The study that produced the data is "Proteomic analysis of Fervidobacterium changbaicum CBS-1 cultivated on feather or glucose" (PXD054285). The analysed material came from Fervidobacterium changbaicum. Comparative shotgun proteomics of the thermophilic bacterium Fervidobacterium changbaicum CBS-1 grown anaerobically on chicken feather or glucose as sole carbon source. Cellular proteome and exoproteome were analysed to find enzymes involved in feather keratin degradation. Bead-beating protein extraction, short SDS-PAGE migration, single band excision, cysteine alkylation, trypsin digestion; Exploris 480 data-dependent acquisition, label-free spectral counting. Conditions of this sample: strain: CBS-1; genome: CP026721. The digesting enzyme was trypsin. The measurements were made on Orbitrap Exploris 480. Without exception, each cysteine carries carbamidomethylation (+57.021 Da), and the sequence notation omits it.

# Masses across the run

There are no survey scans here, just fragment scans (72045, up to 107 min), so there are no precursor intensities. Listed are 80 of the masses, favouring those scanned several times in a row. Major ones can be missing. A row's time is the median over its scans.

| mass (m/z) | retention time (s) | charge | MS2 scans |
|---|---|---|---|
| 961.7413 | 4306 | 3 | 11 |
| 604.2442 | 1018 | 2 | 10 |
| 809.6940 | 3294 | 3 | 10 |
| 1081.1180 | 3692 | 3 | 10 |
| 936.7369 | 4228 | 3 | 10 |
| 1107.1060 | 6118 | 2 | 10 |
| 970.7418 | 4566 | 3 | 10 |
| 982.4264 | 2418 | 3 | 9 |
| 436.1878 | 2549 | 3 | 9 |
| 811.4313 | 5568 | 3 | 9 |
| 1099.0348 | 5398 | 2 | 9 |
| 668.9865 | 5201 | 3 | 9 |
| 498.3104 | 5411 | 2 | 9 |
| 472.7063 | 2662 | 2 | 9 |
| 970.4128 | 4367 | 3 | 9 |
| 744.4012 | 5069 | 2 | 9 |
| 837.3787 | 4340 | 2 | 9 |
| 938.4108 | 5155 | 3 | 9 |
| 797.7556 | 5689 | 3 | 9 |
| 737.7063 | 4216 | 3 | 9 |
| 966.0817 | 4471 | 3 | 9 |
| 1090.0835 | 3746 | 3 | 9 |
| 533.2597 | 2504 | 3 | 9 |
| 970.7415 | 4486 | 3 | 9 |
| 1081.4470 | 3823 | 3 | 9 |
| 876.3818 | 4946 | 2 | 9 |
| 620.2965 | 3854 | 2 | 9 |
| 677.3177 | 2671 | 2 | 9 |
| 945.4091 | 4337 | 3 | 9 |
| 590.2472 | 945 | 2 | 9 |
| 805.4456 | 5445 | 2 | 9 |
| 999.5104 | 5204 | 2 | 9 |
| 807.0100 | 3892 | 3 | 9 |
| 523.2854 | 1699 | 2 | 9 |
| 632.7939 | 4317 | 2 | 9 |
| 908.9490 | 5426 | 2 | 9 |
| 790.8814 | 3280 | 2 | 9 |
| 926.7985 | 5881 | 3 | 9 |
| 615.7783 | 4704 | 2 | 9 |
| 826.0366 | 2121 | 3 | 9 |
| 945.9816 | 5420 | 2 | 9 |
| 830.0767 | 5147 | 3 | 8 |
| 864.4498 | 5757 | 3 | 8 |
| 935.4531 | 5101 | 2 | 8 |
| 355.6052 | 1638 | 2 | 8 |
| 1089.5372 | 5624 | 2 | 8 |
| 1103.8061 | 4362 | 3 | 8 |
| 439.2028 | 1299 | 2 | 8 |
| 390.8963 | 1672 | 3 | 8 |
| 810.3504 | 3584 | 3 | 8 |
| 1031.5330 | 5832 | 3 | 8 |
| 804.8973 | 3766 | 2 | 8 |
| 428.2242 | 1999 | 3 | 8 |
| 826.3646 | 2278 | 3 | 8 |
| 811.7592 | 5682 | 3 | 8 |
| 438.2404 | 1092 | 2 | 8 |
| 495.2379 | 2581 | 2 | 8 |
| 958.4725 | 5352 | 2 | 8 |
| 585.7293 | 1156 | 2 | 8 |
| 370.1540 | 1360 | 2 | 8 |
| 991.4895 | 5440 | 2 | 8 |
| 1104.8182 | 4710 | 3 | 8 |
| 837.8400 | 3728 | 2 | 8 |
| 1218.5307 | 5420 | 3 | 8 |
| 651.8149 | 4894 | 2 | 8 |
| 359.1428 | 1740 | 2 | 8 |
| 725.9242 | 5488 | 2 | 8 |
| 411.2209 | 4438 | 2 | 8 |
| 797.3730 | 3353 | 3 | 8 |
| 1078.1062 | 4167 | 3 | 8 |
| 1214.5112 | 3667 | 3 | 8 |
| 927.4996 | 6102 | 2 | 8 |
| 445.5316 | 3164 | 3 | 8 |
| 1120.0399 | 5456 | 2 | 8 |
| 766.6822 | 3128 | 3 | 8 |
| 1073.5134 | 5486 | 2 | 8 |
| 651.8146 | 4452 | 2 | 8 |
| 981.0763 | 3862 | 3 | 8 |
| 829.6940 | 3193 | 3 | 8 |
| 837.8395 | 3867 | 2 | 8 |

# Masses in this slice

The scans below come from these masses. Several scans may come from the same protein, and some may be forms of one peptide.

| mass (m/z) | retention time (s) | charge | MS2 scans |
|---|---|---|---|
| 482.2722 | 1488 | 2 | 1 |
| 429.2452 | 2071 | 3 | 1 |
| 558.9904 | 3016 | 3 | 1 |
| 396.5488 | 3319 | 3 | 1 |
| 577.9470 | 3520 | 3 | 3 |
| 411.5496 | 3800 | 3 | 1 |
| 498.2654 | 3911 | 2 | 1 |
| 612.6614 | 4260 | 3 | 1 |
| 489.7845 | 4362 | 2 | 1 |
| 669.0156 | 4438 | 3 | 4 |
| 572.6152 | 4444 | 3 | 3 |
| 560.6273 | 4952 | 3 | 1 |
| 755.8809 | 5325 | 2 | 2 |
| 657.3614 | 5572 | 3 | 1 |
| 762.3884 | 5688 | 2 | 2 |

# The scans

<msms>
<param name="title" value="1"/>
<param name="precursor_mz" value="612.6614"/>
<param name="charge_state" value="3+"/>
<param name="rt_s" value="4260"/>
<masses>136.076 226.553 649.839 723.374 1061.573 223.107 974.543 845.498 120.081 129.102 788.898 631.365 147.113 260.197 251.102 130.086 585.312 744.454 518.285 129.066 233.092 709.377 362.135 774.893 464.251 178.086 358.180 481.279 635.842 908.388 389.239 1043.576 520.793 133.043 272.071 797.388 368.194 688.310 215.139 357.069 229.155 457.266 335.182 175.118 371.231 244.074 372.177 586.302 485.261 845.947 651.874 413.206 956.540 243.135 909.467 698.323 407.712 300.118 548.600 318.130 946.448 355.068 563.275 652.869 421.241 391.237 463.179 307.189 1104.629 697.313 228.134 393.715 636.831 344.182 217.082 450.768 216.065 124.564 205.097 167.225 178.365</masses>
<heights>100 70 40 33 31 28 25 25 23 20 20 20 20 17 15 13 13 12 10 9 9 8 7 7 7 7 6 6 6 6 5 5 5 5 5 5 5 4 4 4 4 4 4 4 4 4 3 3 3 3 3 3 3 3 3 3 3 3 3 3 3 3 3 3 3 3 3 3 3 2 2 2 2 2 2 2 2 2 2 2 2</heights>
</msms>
Top hit: RRGESEVIIEEFMIK
Reliability: confident
Other candidates: none found
Source protein: Ribonuclease R (rnr, A0AAE5XC99)
Fragment matches: 120.081 [imm F] | 129.102 [y1-18] | 130.086 [y1-17] | 147.113 [y1] | 260.197 [y2] | 358.180 [b6^2+] | 372.177 [IEE internal] | 391.237 [y3] | 407.712 [b7^2+] | 464.251 [b8^2+] | 485.261 [IIEE internal] | 520.793 [b9^2+] | 585.312 [b10^2+] | 586.302 [b5] | 649.839 [b11^2+] | 698.323 [b6-17] | 723.374 [b12^2+] | 788.898 [b13^2+] | 797.388 [b7-17] | 909.467 [y7]

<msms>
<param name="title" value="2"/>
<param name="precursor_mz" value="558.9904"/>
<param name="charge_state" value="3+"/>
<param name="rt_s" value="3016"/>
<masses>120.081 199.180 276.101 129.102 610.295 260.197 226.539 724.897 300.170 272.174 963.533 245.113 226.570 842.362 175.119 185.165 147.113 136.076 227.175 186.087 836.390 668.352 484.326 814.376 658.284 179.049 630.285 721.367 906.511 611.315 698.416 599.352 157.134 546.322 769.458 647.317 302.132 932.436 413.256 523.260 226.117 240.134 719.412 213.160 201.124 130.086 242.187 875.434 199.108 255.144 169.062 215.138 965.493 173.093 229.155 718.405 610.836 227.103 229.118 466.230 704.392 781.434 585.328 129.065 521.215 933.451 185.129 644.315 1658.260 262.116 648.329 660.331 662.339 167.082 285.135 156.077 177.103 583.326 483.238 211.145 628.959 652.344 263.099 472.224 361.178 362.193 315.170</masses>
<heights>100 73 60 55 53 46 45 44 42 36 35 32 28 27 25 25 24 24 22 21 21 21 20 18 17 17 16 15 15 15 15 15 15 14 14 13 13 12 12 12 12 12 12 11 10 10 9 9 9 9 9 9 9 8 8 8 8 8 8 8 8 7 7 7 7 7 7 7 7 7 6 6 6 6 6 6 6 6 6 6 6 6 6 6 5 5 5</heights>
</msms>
Top hit: IILDEKGHAVDIVPR
Reliability: confident
Other candidates: none found
Source protein: Ribonuclease R (rnr, A0AAE5XC99)
Fragment matches: 175.119 [y1] | 199.180 [a2] | 227.175 [b2] | 255.144 [y2-17] | 272.174 [y2] | 484.326 [y4] | 546.322 [y10^2+] | 599.352 [y5] | 610.836 [y11^2+] | 668.352 [y12^2+] | 698.416 [y6] | 724.897 [y13^2+] | 769.458 [b7] | 781.434 [y14^2+] | 906.511 [b8] | 963.533 [y9]

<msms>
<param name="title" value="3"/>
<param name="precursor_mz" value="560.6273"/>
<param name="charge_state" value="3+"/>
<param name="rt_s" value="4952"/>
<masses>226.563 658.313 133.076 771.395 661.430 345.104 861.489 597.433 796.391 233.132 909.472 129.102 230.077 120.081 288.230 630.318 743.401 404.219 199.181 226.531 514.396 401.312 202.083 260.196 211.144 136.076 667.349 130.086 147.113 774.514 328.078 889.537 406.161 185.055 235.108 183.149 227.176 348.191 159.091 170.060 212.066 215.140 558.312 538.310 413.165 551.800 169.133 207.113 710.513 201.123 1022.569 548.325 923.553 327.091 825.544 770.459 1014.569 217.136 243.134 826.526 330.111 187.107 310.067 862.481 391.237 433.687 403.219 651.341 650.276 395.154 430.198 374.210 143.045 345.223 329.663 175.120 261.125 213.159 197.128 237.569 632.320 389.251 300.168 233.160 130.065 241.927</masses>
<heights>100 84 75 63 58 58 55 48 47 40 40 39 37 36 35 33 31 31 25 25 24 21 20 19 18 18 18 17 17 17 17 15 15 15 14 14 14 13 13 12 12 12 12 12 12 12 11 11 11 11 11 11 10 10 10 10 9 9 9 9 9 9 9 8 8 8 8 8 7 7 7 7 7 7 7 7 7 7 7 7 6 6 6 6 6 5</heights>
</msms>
Compared with scan 1, this peptide measures about 156.10 Da lighter. Recurring here: that scan's y1, y2, y3 and y7. Moved by the same mass, divided by the ion's charge: scan 1's b5 to 430.198 (b4 here), b7^2+ to 329.663 (b6^2+ here).
Top hit: RGESEVIIEEFMIK
Reliability: confident
Other candidates: none found
Source protein: Ribonuclease R (rnr, A0AAE5XC99)
Fragment matches: 120.081 [imm F] | 129.102 [y1-18] | 130.086 [y1-17] | 147.113 [y1] | 260.196 [y2] | 329.663 [b6^2+] | 374.210 [y3-17] | 391.237 [y3] | 406.161 [EEF internal] | 430.198 [b4] | 538.310 [y4] | 630.318 [a6] | 658.313 [b6] | 667.349 [y5] | 743.401 [a7] | 771.395 [b7] | 796.391 [y6] | 909.472 [y7] | 1022.569 [y8]

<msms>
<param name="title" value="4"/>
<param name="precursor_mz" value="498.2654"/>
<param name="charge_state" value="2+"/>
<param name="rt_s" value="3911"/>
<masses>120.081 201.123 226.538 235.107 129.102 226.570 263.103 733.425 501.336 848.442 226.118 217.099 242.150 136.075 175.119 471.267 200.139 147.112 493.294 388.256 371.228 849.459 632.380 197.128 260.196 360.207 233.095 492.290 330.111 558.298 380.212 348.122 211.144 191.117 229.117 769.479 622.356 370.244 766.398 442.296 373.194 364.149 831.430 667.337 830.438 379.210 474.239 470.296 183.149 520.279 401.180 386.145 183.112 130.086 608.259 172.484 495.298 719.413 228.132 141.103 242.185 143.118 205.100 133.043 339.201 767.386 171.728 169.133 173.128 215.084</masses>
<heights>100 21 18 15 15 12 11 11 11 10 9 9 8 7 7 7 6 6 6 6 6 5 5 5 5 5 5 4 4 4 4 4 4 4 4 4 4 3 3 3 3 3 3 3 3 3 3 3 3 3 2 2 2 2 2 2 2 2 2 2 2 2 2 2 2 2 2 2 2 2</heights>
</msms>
Top hit: FDTMLQLK
Reliability: confident
Other candidates: none found
Source protein: Ribonuclease R (rnr, A0AAE5XC99)
Fragment matches: 120.081 [imm F] | 129.102 [y1-18] | 130.086 [y1-17] | 147.112 [y1] | 205.100 [TM-28 internal] | 215.084 [TM-18 internal] | 233.095 [TM internal] | 235.107 [a2] | 242.150 [LQ internal] | 242.185 [y2-18] | 260.196 [y2] | 263.103 [b2] | 330.111 [DTM-18 internal] | 348.122 [DTM internal] | 364.149 [b3] | 370.244 [y3-18] | 371.228 [y3-17] | 388.256 [y3] | 474.239 [TMLQ internal] | 501.336 [y4] | 632.380 [y5] | 733.425 [y6] | 830.438 [y7-18] | 831.430 [y7-17] | 848.442 [y7]

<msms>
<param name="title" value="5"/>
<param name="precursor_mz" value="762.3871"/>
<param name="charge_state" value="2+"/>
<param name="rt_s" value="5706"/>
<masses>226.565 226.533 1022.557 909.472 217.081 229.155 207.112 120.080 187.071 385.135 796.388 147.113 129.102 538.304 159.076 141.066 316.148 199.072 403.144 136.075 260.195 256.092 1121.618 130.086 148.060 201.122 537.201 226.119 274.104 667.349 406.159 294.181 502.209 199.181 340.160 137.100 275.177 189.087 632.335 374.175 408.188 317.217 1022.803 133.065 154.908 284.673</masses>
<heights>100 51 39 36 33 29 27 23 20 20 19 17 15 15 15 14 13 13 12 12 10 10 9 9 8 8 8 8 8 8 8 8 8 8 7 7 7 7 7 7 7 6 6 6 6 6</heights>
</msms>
Compared with scan 3, this peptide measures about 156.10 Da lighter. Shared peaks include that scan's y1, y2, y4, y5, y6, y7 and y8. Moved by the same mass: scan 3's b4 to 274.104 (b3 here), b6 to 502.209 (b5 here).
Top hit: GESEVIIEEFMIK
Reliability: confident
Other candidates: none found
Source protein: Ribonuclease R (rnr, A0AAE5XC99)
Fragment matches: 120.080 [imm F] | 129.102 [y1-18] | 130.086 [y1-17] | 147.113 [y1] | 159.076 [a2] | 187.071 [b2] | 256.092 [b3-18] | 260.195 [y2] | 274.104 [b3] | 316.148 [SEV internal] | 385.135 [b4-18] | 403.144 [b4] | 406.159 [EEF internal] | 502.209 [b5] | 537.201 [EEFM internal] | 538.304 [y4] | 667.349 [y5] | 796.388 [y6] | 909.472 [y7] | 1022.557 [y8] | 1121.618 [y9]

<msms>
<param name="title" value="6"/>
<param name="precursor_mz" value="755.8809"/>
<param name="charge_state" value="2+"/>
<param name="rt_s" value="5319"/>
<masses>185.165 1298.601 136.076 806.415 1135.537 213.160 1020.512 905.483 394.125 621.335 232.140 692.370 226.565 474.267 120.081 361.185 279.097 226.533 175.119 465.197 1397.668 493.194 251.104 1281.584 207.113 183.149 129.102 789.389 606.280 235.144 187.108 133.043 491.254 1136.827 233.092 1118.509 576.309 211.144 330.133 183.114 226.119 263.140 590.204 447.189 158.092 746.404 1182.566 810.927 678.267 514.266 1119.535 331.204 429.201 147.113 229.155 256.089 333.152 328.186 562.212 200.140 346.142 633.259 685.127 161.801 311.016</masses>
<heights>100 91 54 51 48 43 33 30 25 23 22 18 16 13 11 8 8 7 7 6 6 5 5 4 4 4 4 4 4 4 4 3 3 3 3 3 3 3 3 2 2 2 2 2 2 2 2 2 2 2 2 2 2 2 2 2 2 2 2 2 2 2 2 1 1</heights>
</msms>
Top hit: LVYDDVNAFLEGR
Reliability: confident
Other candidates: none found
Source protein: Ribonuclease R (rnr, A0AAE5XC99)
Fragment matches: 120.081 [imm F] | 136.076 [imm Y] | 158.092 [y1-17] | 175.119 [y1] | 185.165 [a2] | 213.160 [b2] | 232.140 [y2] | 235.144 [VY-28 internal] | 251.104 [YD-28 internal] | 263.140 [VY internal] | 279.097 [YD internal] | 361.185 [y3] | 394.125 [YDD internal] | 474.267 [y4] | 491.254 [b4] | 493.194 [VYDD internal] | 606.280 [b5] | 621.335 [y5] | 692.370 [y6] | 789.389 [y7-17] | 806.415 [y7] | 905.483 [y8] | 1020.512 [y9] | 1118.509 [y10-17] | 1135.537 [y10] | 1281.584 [y11-17] | 1298.601 [y11] | 1397.668 [y12]

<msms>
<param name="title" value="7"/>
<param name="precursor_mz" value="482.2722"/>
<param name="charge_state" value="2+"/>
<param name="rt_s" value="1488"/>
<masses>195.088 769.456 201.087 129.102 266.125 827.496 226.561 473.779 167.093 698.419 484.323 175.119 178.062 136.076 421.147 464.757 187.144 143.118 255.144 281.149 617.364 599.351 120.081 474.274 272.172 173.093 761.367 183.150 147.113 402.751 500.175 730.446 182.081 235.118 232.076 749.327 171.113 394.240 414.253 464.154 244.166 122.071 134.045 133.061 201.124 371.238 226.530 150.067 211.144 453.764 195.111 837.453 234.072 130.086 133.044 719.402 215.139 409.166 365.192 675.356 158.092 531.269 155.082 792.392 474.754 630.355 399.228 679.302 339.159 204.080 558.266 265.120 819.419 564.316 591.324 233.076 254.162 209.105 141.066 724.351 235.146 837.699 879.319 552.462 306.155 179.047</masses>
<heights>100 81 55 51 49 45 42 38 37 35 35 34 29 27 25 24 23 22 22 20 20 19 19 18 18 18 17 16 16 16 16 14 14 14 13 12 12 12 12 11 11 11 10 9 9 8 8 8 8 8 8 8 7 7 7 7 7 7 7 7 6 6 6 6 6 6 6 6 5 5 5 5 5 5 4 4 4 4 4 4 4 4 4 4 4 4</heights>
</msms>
Compared with scan 2, the neutral mass is about 711.42 Da lighter. Recurring here: that scan's y1, y2, y4, y5 and y6. Moved by the same mass: that scan's b8 to 195.088 (b2 here).
Top hit: GHAVDIVPR
Reliability: confident
Other candidates: none found
Source protein: Ribonuclease R (rnr, A0AAE5XC99)
Fragment matches: 158.092 [y1-17] | 167.093 [a2] | 175.119 [y1] | 195.088 [b2] | 254.162 [y2-18] | 255.144 [y2-17] | 266.125 [b3] | 272.172 [y2] | 365.192 [b4] | 371.238 [y3] | 453.764 [y8^2+] | 484.323 [y4] | 599.351 [y5] | 698.419 [y6] | 769.456 [y7]

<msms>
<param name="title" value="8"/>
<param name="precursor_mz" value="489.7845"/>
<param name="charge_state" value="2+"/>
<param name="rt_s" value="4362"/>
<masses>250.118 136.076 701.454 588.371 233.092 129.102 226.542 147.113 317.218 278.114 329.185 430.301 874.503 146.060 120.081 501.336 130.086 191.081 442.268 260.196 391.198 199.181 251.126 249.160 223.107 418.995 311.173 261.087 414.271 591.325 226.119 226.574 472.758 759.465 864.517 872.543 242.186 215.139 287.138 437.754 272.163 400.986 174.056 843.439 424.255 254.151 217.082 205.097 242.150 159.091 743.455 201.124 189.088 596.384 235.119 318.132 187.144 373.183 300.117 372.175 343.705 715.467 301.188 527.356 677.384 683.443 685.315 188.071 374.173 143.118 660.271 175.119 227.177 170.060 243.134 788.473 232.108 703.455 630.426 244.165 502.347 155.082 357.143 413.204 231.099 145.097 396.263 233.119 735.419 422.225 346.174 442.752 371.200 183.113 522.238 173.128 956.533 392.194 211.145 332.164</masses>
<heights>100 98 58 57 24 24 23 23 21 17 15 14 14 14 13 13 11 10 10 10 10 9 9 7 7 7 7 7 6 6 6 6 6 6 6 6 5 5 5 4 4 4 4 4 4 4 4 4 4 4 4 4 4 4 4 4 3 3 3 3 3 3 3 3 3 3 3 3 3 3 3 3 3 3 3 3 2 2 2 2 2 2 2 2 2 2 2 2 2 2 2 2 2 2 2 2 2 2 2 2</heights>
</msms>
Top hit: NYLSALGIK
Reliability: tentative
Other candidates: NYLSAIGIK (tentative)
I/L variants: identical fragment masses.
Source protein: Ribonuclease R (rnr, A0AAE5XC99)
Fragment matches (first sequence): 129.102 [y1-18] | 130.086 [y1-17] | 136.076 [imm Y] | 147.113 [y1] | 173.128 [LS-28 internal] | 183.113 [LS-18 internal] | 201.124 [LS internal] | 242.150 [ALG internal] | 242.186 [y2-18] | 250.118 [a2] | 254.151 [LSA-18 internal] | 260.196 [y2] | 261.087 [b2-17] | 272.163 [LSA internal] | 278.114 [b2] | 317.218 [y3] | 373.183 [b3-18] | 374.173 [b3-17] | 391.198 [b3] | 430.301 [y4] | 501.336 [y5] | 588.371 [y6] | 683.443 [y7-18] | 701.454 [y7] | 864.517 [y8]

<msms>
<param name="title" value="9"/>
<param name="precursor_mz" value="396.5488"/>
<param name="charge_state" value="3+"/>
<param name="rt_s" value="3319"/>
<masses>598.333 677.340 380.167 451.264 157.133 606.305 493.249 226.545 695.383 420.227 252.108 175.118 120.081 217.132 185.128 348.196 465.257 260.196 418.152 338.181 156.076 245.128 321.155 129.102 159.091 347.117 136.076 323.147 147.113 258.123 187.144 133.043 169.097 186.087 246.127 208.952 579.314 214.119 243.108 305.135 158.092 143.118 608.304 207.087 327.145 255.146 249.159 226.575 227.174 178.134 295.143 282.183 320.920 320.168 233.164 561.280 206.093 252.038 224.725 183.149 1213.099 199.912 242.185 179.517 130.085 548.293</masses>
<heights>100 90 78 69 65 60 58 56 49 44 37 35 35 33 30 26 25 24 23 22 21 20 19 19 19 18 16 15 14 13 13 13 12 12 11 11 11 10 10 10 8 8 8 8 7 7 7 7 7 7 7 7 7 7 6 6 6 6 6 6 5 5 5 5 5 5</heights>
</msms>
Top hit: HNAGIPFIYR
Reliability: confident
Other candidates: none found
Source protein: Ribonuclease R (rnr, A0AAE5XC99)
Fragment matches: 120.081 [imm F] | 136.076 [imm Y] | 158.092 [y1-17] | 175.118 [y1] | 186.087 [NA internal] | 217.132 [PF-28 internal] | 243.108 [NAG internal] | 245.128 [PF internal] | 252.108 [b2] | 305.135 [b3-18] | 320.168 [y2-18] | 321.155 [y2-17] | 323.147 [b3] | 338.181 [y2] | 348.196 [y5^2+] | 380.167 [b4] | 451.264 [y3] | 465.257 [a5] | 493.249 [b5] | 598.333 [y4] | 695.383 [y5]

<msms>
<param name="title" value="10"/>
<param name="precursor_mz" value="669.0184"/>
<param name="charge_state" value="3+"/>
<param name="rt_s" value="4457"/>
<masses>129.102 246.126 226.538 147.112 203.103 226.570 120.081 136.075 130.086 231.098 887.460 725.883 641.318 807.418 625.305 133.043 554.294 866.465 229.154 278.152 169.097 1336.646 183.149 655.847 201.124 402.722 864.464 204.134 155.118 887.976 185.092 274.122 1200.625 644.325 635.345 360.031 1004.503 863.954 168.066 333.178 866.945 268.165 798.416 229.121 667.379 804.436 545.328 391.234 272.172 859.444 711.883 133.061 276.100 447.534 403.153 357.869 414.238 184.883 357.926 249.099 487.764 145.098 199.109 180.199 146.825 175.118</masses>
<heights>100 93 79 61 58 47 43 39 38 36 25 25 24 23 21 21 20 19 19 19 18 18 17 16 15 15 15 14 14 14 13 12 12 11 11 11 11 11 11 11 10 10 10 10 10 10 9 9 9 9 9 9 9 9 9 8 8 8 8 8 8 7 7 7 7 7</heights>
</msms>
Top hit: TEGDKLKDLAEHIYLMK at M+1
Reliability: confident
Other candidates: none found
Source protein: Ribonuclease R (rnr, A0AAE5XC99)
Fragment matches: 129.102 [y1-18] | 130.086 [y1-17] | 136.075 [imm Y] | 147.112 [y1] | 203.103 [a2] | 231.098 [b2] | 278.152 [y2] | 391.234 [y3] | 402.722 [y6^2+] | 403.153 [b4] | 414.238 [GDKL internal] | 554.294 [y4] | 644.325 [b6] | 667.379 [y5] | 725.883 [b13^2+] | 798.416 [b14-18^2+] | 804.436 [y6] | 807.418 [b14^2+] | 863.954 [b15^2+] | 887.460 [b8] | 1200.625 [b11]

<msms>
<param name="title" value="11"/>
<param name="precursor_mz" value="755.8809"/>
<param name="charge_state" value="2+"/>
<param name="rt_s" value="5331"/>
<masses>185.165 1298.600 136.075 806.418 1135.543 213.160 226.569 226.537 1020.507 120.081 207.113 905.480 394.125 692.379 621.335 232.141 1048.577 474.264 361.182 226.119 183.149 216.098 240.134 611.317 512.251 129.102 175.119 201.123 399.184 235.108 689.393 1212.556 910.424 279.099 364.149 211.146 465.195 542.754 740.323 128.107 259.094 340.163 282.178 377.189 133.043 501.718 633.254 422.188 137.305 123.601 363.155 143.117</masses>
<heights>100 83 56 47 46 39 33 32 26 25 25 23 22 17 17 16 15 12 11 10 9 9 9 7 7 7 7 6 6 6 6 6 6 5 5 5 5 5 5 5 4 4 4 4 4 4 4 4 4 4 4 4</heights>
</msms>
The same precursor as scan 6 and at about the same time. Shared peaks include scan 6's y4, y5, y6, y7, y8, y9, y10 and y11.
Top hit: LVYDDVNAFLEGR
Reliability: confident
Other candidates: none found
Source protein: Ribonuclease R (rnr, A0AAE5XC99)
Fragment matches: 120.081 [imm F] | 136.075 [imm Y] | 175.119 [y1] | 185.165 [a2] | 213.160 [b2] | 232.141 [y2] | 279.099 [YD internal] | 361.182 [y3] | 394.125 [YDD internal] | 474.264 [y4] | 621.335 [y5] | 692.379 [y6] | 806.418 [y7] | 905.480 [y8] | 1020.507 [y9] | 1135.543 [y10] | 1298.600 [y11]

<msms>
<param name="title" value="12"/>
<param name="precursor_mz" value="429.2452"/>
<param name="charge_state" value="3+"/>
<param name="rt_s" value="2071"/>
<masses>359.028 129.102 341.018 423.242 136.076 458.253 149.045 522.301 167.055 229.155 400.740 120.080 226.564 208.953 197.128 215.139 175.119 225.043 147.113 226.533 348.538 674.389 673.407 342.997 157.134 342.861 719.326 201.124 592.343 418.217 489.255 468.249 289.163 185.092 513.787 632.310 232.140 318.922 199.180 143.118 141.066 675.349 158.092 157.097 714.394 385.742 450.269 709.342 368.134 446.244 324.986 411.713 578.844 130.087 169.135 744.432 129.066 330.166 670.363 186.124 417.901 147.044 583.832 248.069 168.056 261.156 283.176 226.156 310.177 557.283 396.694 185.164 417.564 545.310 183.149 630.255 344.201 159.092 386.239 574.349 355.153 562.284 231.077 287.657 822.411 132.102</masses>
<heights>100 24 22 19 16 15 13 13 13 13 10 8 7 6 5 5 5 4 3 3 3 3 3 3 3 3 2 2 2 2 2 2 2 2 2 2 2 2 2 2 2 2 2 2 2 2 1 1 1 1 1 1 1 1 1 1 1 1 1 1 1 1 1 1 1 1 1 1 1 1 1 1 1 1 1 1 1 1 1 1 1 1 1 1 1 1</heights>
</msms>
Top hit: ELKDILRENR
Reliability: confident
Other candidates: none found
Source protein: Ribonuclease R (rnr, A0AAE5XC99)
Fragment matches: 158.092 [y1-17] | 175.119 [y1] | 215.139 [a2] | 287.657 [y4^2+] | 289.163 [y2] | 344.201 [y5^2+] | 348.538 [y8^3+] | 400.740 [y6^2+] | 423.242 [p-18^3+] | 458.253 [y7^2+] | 468.249 [b4-18] | 513.787 [y8-17^2+] | 522.301 [y8^2+] | 557.283 [y4-17] | 578.844 [y9^2+] | 670.363 [y5-17]

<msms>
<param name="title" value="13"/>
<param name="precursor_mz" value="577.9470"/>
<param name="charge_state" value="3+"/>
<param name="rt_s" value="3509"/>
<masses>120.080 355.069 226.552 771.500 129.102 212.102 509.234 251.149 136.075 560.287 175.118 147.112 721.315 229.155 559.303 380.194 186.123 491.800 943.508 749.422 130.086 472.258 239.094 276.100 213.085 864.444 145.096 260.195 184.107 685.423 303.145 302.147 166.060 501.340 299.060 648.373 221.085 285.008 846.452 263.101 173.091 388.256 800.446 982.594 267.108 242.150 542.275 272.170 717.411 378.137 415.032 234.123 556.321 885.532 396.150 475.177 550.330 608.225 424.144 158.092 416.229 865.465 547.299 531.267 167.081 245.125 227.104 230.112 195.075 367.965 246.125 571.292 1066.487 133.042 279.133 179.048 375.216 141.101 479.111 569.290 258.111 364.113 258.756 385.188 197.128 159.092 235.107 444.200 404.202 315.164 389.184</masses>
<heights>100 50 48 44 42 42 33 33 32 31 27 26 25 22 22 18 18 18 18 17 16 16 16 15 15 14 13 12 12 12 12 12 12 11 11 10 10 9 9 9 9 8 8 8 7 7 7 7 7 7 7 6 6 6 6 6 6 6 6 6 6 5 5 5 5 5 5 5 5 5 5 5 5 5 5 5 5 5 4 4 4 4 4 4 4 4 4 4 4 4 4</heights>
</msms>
Relative to scan 4, the neutral mass is about 736.30 Da heavier. Shared peaks include scan 4's y1, y2, y3 and y4.
Top hit: IHEEPDFDTM(ox)LQLK
Reliability: confident
Other candidates: none found
Source protein: Ribonuclease R (rnr, A0AAE5XC99)
Fragment matches: 120.080 [imm F] | 129.102 [y1-18] | 130.086 [y1-17] | 147.112 [y1] | 251.149 [b2] | 260.195 [y2] | 375.216 [y6^2+] | 378.137 [HEE-18 internal] | 380.194 [b3] | 388.256 [y3] | 389.184 [M(ox)LQ internal] | 396.150 [HEE internal] | 501.340 [y4] | 509.234 [b4] | 648.373 [y5] | 685.423 [y6-64] | 721.315 [b6] | 749.422 [y6] | 800.446 [y7-64] | 864.444 [y7]

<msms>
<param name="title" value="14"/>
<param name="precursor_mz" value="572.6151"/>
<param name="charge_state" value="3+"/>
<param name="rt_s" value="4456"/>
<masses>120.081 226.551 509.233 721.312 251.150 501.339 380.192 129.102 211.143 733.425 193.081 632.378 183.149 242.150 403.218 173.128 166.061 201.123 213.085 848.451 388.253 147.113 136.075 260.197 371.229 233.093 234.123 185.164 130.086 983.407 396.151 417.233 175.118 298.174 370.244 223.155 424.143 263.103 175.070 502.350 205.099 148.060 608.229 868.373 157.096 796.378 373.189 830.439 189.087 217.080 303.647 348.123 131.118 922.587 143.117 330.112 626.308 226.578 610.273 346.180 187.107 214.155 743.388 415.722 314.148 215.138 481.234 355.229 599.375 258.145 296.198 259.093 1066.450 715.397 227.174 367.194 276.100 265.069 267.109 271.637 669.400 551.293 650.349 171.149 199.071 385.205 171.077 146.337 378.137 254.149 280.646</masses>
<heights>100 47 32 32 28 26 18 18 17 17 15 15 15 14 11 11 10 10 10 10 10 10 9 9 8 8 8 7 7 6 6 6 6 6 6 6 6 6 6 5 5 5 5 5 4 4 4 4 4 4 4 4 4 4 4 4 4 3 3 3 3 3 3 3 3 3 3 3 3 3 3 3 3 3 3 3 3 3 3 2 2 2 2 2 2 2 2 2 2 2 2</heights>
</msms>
Compared with scan 13, this peptide measures about 16.00 Da lighter. The peaks in common include scan 13's b2, b3, b4, b6, y1, y2, y3 and y4. Moved by the same mass: scan 13's y5 to 632.378, y6 to 733.425, y7 to 848.451.
Top hit: IHEEPDFDTMLQLK
Reliability: confident
Other candidates: none found
Source protein: Ribonuclease R (rnr, A0AAE5XC99)
Fragment matches: 120.081 [imm F] | 129.102 [y1-18] | 130.086 [y1-17] | 147.113 [y1] | 189.087 [DT-28 internal] | 199.071 [DT-18 internal] | 205.099 [TM-28 internal] | 213.085 [PD internal] | 214.155 [LQ-28 internal] | 217.080 [DT internal] | 223.155 [a2] | 233.093 [TM internal] | 242.150 [LQ internal] | 251.150 [b2] | 259.093 [EE internal] | 260.197 [y2] | 263.103 [DF internal] | 267.109 [HE internal] | 303.647 [b5^2+] | 330.112 [DTM-18 internal] | 346.180 [TML internal] | 348.123 [DTM internal] | 370.244 [y3-18] | 371.229 [y3-17] | 373.189 [MLQ internal] | 378.137 [HEE-18 internal] | 380.192 [b3] | 388.253 [y3] | 396.151 [HEE internal] | 415.722 [y7-18^2+] | 501.339 [y4] | 509.233 [b4] | 632.378 [y5] | 721.312 [b6] | 733.425 [y6] | 830.439 [y7-18] | 848.451 [y7] | 868.373 [b7] | 983.407 [b8] | 1066.450 [b9-18]

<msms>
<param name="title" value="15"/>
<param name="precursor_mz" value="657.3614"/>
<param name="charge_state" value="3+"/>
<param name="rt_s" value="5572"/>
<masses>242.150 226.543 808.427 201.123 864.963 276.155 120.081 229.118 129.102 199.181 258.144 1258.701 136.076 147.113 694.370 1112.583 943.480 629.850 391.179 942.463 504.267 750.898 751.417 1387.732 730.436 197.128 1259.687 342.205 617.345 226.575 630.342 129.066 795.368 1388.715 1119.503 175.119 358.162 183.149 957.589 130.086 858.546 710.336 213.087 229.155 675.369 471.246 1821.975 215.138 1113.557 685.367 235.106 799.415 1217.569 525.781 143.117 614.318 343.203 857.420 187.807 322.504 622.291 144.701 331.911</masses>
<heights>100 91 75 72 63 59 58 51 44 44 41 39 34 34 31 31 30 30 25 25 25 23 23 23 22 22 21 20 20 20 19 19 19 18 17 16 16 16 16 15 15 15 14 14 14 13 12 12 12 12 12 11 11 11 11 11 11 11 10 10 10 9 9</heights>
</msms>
Top hit: GAILDIEGDEVKIILDEK
Reliability: confident
Other candidates: none found
Source protein: Ribonuclease R (rnr, A0AAE5XC99)
Fragment matches: 129.066 [b2] | 129.102 [y1-18] | 130.086 [y1-17] | 147.113 [y1] | 201.123 [LD-28 internal] | 229.118 [LD internal] | 242.150 [b3] | 258.144 [y2-18] | 276.155 [y2] | 342.205 [ILD internal] | 358.162 [DIE internal] | 391.179 [y3] | 471.246 [LDIE internal] | 504.267 [y4] | 617.345 [y5] | 629.850 [y11^2+] | 685.367 [y12-18^2+] | 694.370 [y12^2+] | 730.436 [y6] | 750.898 [y13^2+] | 799.415 [y14-18^2+] | 808.427 [y14^2+] | 858.546 [y7] | 864.963 [y15^2+] | 957.589 [y8] | 1258.701 [y11] | 1387.732 [y12]

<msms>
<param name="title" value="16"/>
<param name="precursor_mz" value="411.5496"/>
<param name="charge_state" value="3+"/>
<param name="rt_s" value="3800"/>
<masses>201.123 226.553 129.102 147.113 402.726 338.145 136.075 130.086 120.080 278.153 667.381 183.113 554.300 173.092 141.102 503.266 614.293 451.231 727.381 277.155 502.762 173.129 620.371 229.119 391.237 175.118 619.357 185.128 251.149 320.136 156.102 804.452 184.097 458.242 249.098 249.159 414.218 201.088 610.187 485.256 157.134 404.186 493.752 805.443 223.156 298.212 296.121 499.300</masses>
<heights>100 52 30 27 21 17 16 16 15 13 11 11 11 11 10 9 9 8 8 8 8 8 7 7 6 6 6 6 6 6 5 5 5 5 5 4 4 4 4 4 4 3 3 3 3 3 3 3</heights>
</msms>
Top hit: DLAEHIYLMK
Reliability: confident
Other candidates: none found
Source protein: Ribonuclease R (rnr, A0AAE5XC99)
Fragment matches: 129.102 [y1-18] | 130.086 [y1-17] | 136.075 [imm Y] | 147.113 [y1] | 157.134 [LA-28 internal] | 173.092 [AE-28 internal] | 185.128 [LA internal] | 201.088 [AE internal] | 201.123 [a2] | 223.156 [HI-28 internal] | 229.119 [b2] | 249.159 [IY-28 internal] | 251.149 [HI internal] | 277.155 [IY internal] | 278.153 [y2] | 320.136 [AEH-18 internal] | 338.145 [AEH internal] | 391.237 [y3] | 402.726 [y6^2+] | 451.231 [LAEH internal] | 458.242 [y7-18^2+] | 502.762 [y8^2+] | 503.266 [y8^2+ iso1] | 554.300 [y4] | 667.381 [y5] | 804.452 [y6]

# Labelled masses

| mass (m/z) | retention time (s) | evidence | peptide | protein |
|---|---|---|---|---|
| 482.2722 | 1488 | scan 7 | GHAVDIVPR | rnr |
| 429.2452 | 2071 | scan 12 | ELKDILRENR | rnr |
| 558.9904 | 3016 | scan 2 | IILDEKGHAVDIVPR | rnr |
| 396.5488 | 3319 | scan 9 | HNAGIPFIYR | rnr |
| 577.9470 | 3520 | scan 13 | IHEEPDFDTM(ox)LQLK | rnr |
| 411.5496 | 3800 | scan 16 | DLAEHIYLMK | rnr |
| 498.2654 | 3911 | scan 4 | FDTMLQLK | rnr |
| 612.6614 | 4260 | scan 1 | RRGESEVIIEEFMIK | rnr |
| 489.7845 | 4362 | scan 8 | NYLSALGIK (I or L uncertain) | rnr |
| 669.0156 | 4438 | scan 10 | TEGDKLKDLAEHIYLMK at M+1 | rnr |
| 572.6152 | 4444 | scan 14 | IHEEPDFDTMLQLK | rnr |
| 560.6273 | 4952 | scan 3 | RGESEVIIEEFMIK | rnr |
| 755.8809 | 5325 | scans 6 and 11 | LVYDDVNAFLEGR | rnr |
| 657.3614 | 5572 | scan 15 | GAILDIEGDEVKIILDEK | rnr |
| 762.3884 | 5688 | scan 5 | GESEVIIEEFMIK | rnr |

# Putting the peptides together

- Scans 1, 2, 3, 4, 5, 6, 7, 8, 9, 10, 11, 12, 13, 14, 15 and 16: 14 peptides of Ribonuclease R (rnr, A0AAE5XC99). These scans cover residues 363-402, 406-447 and 457-489 of its 769 residues.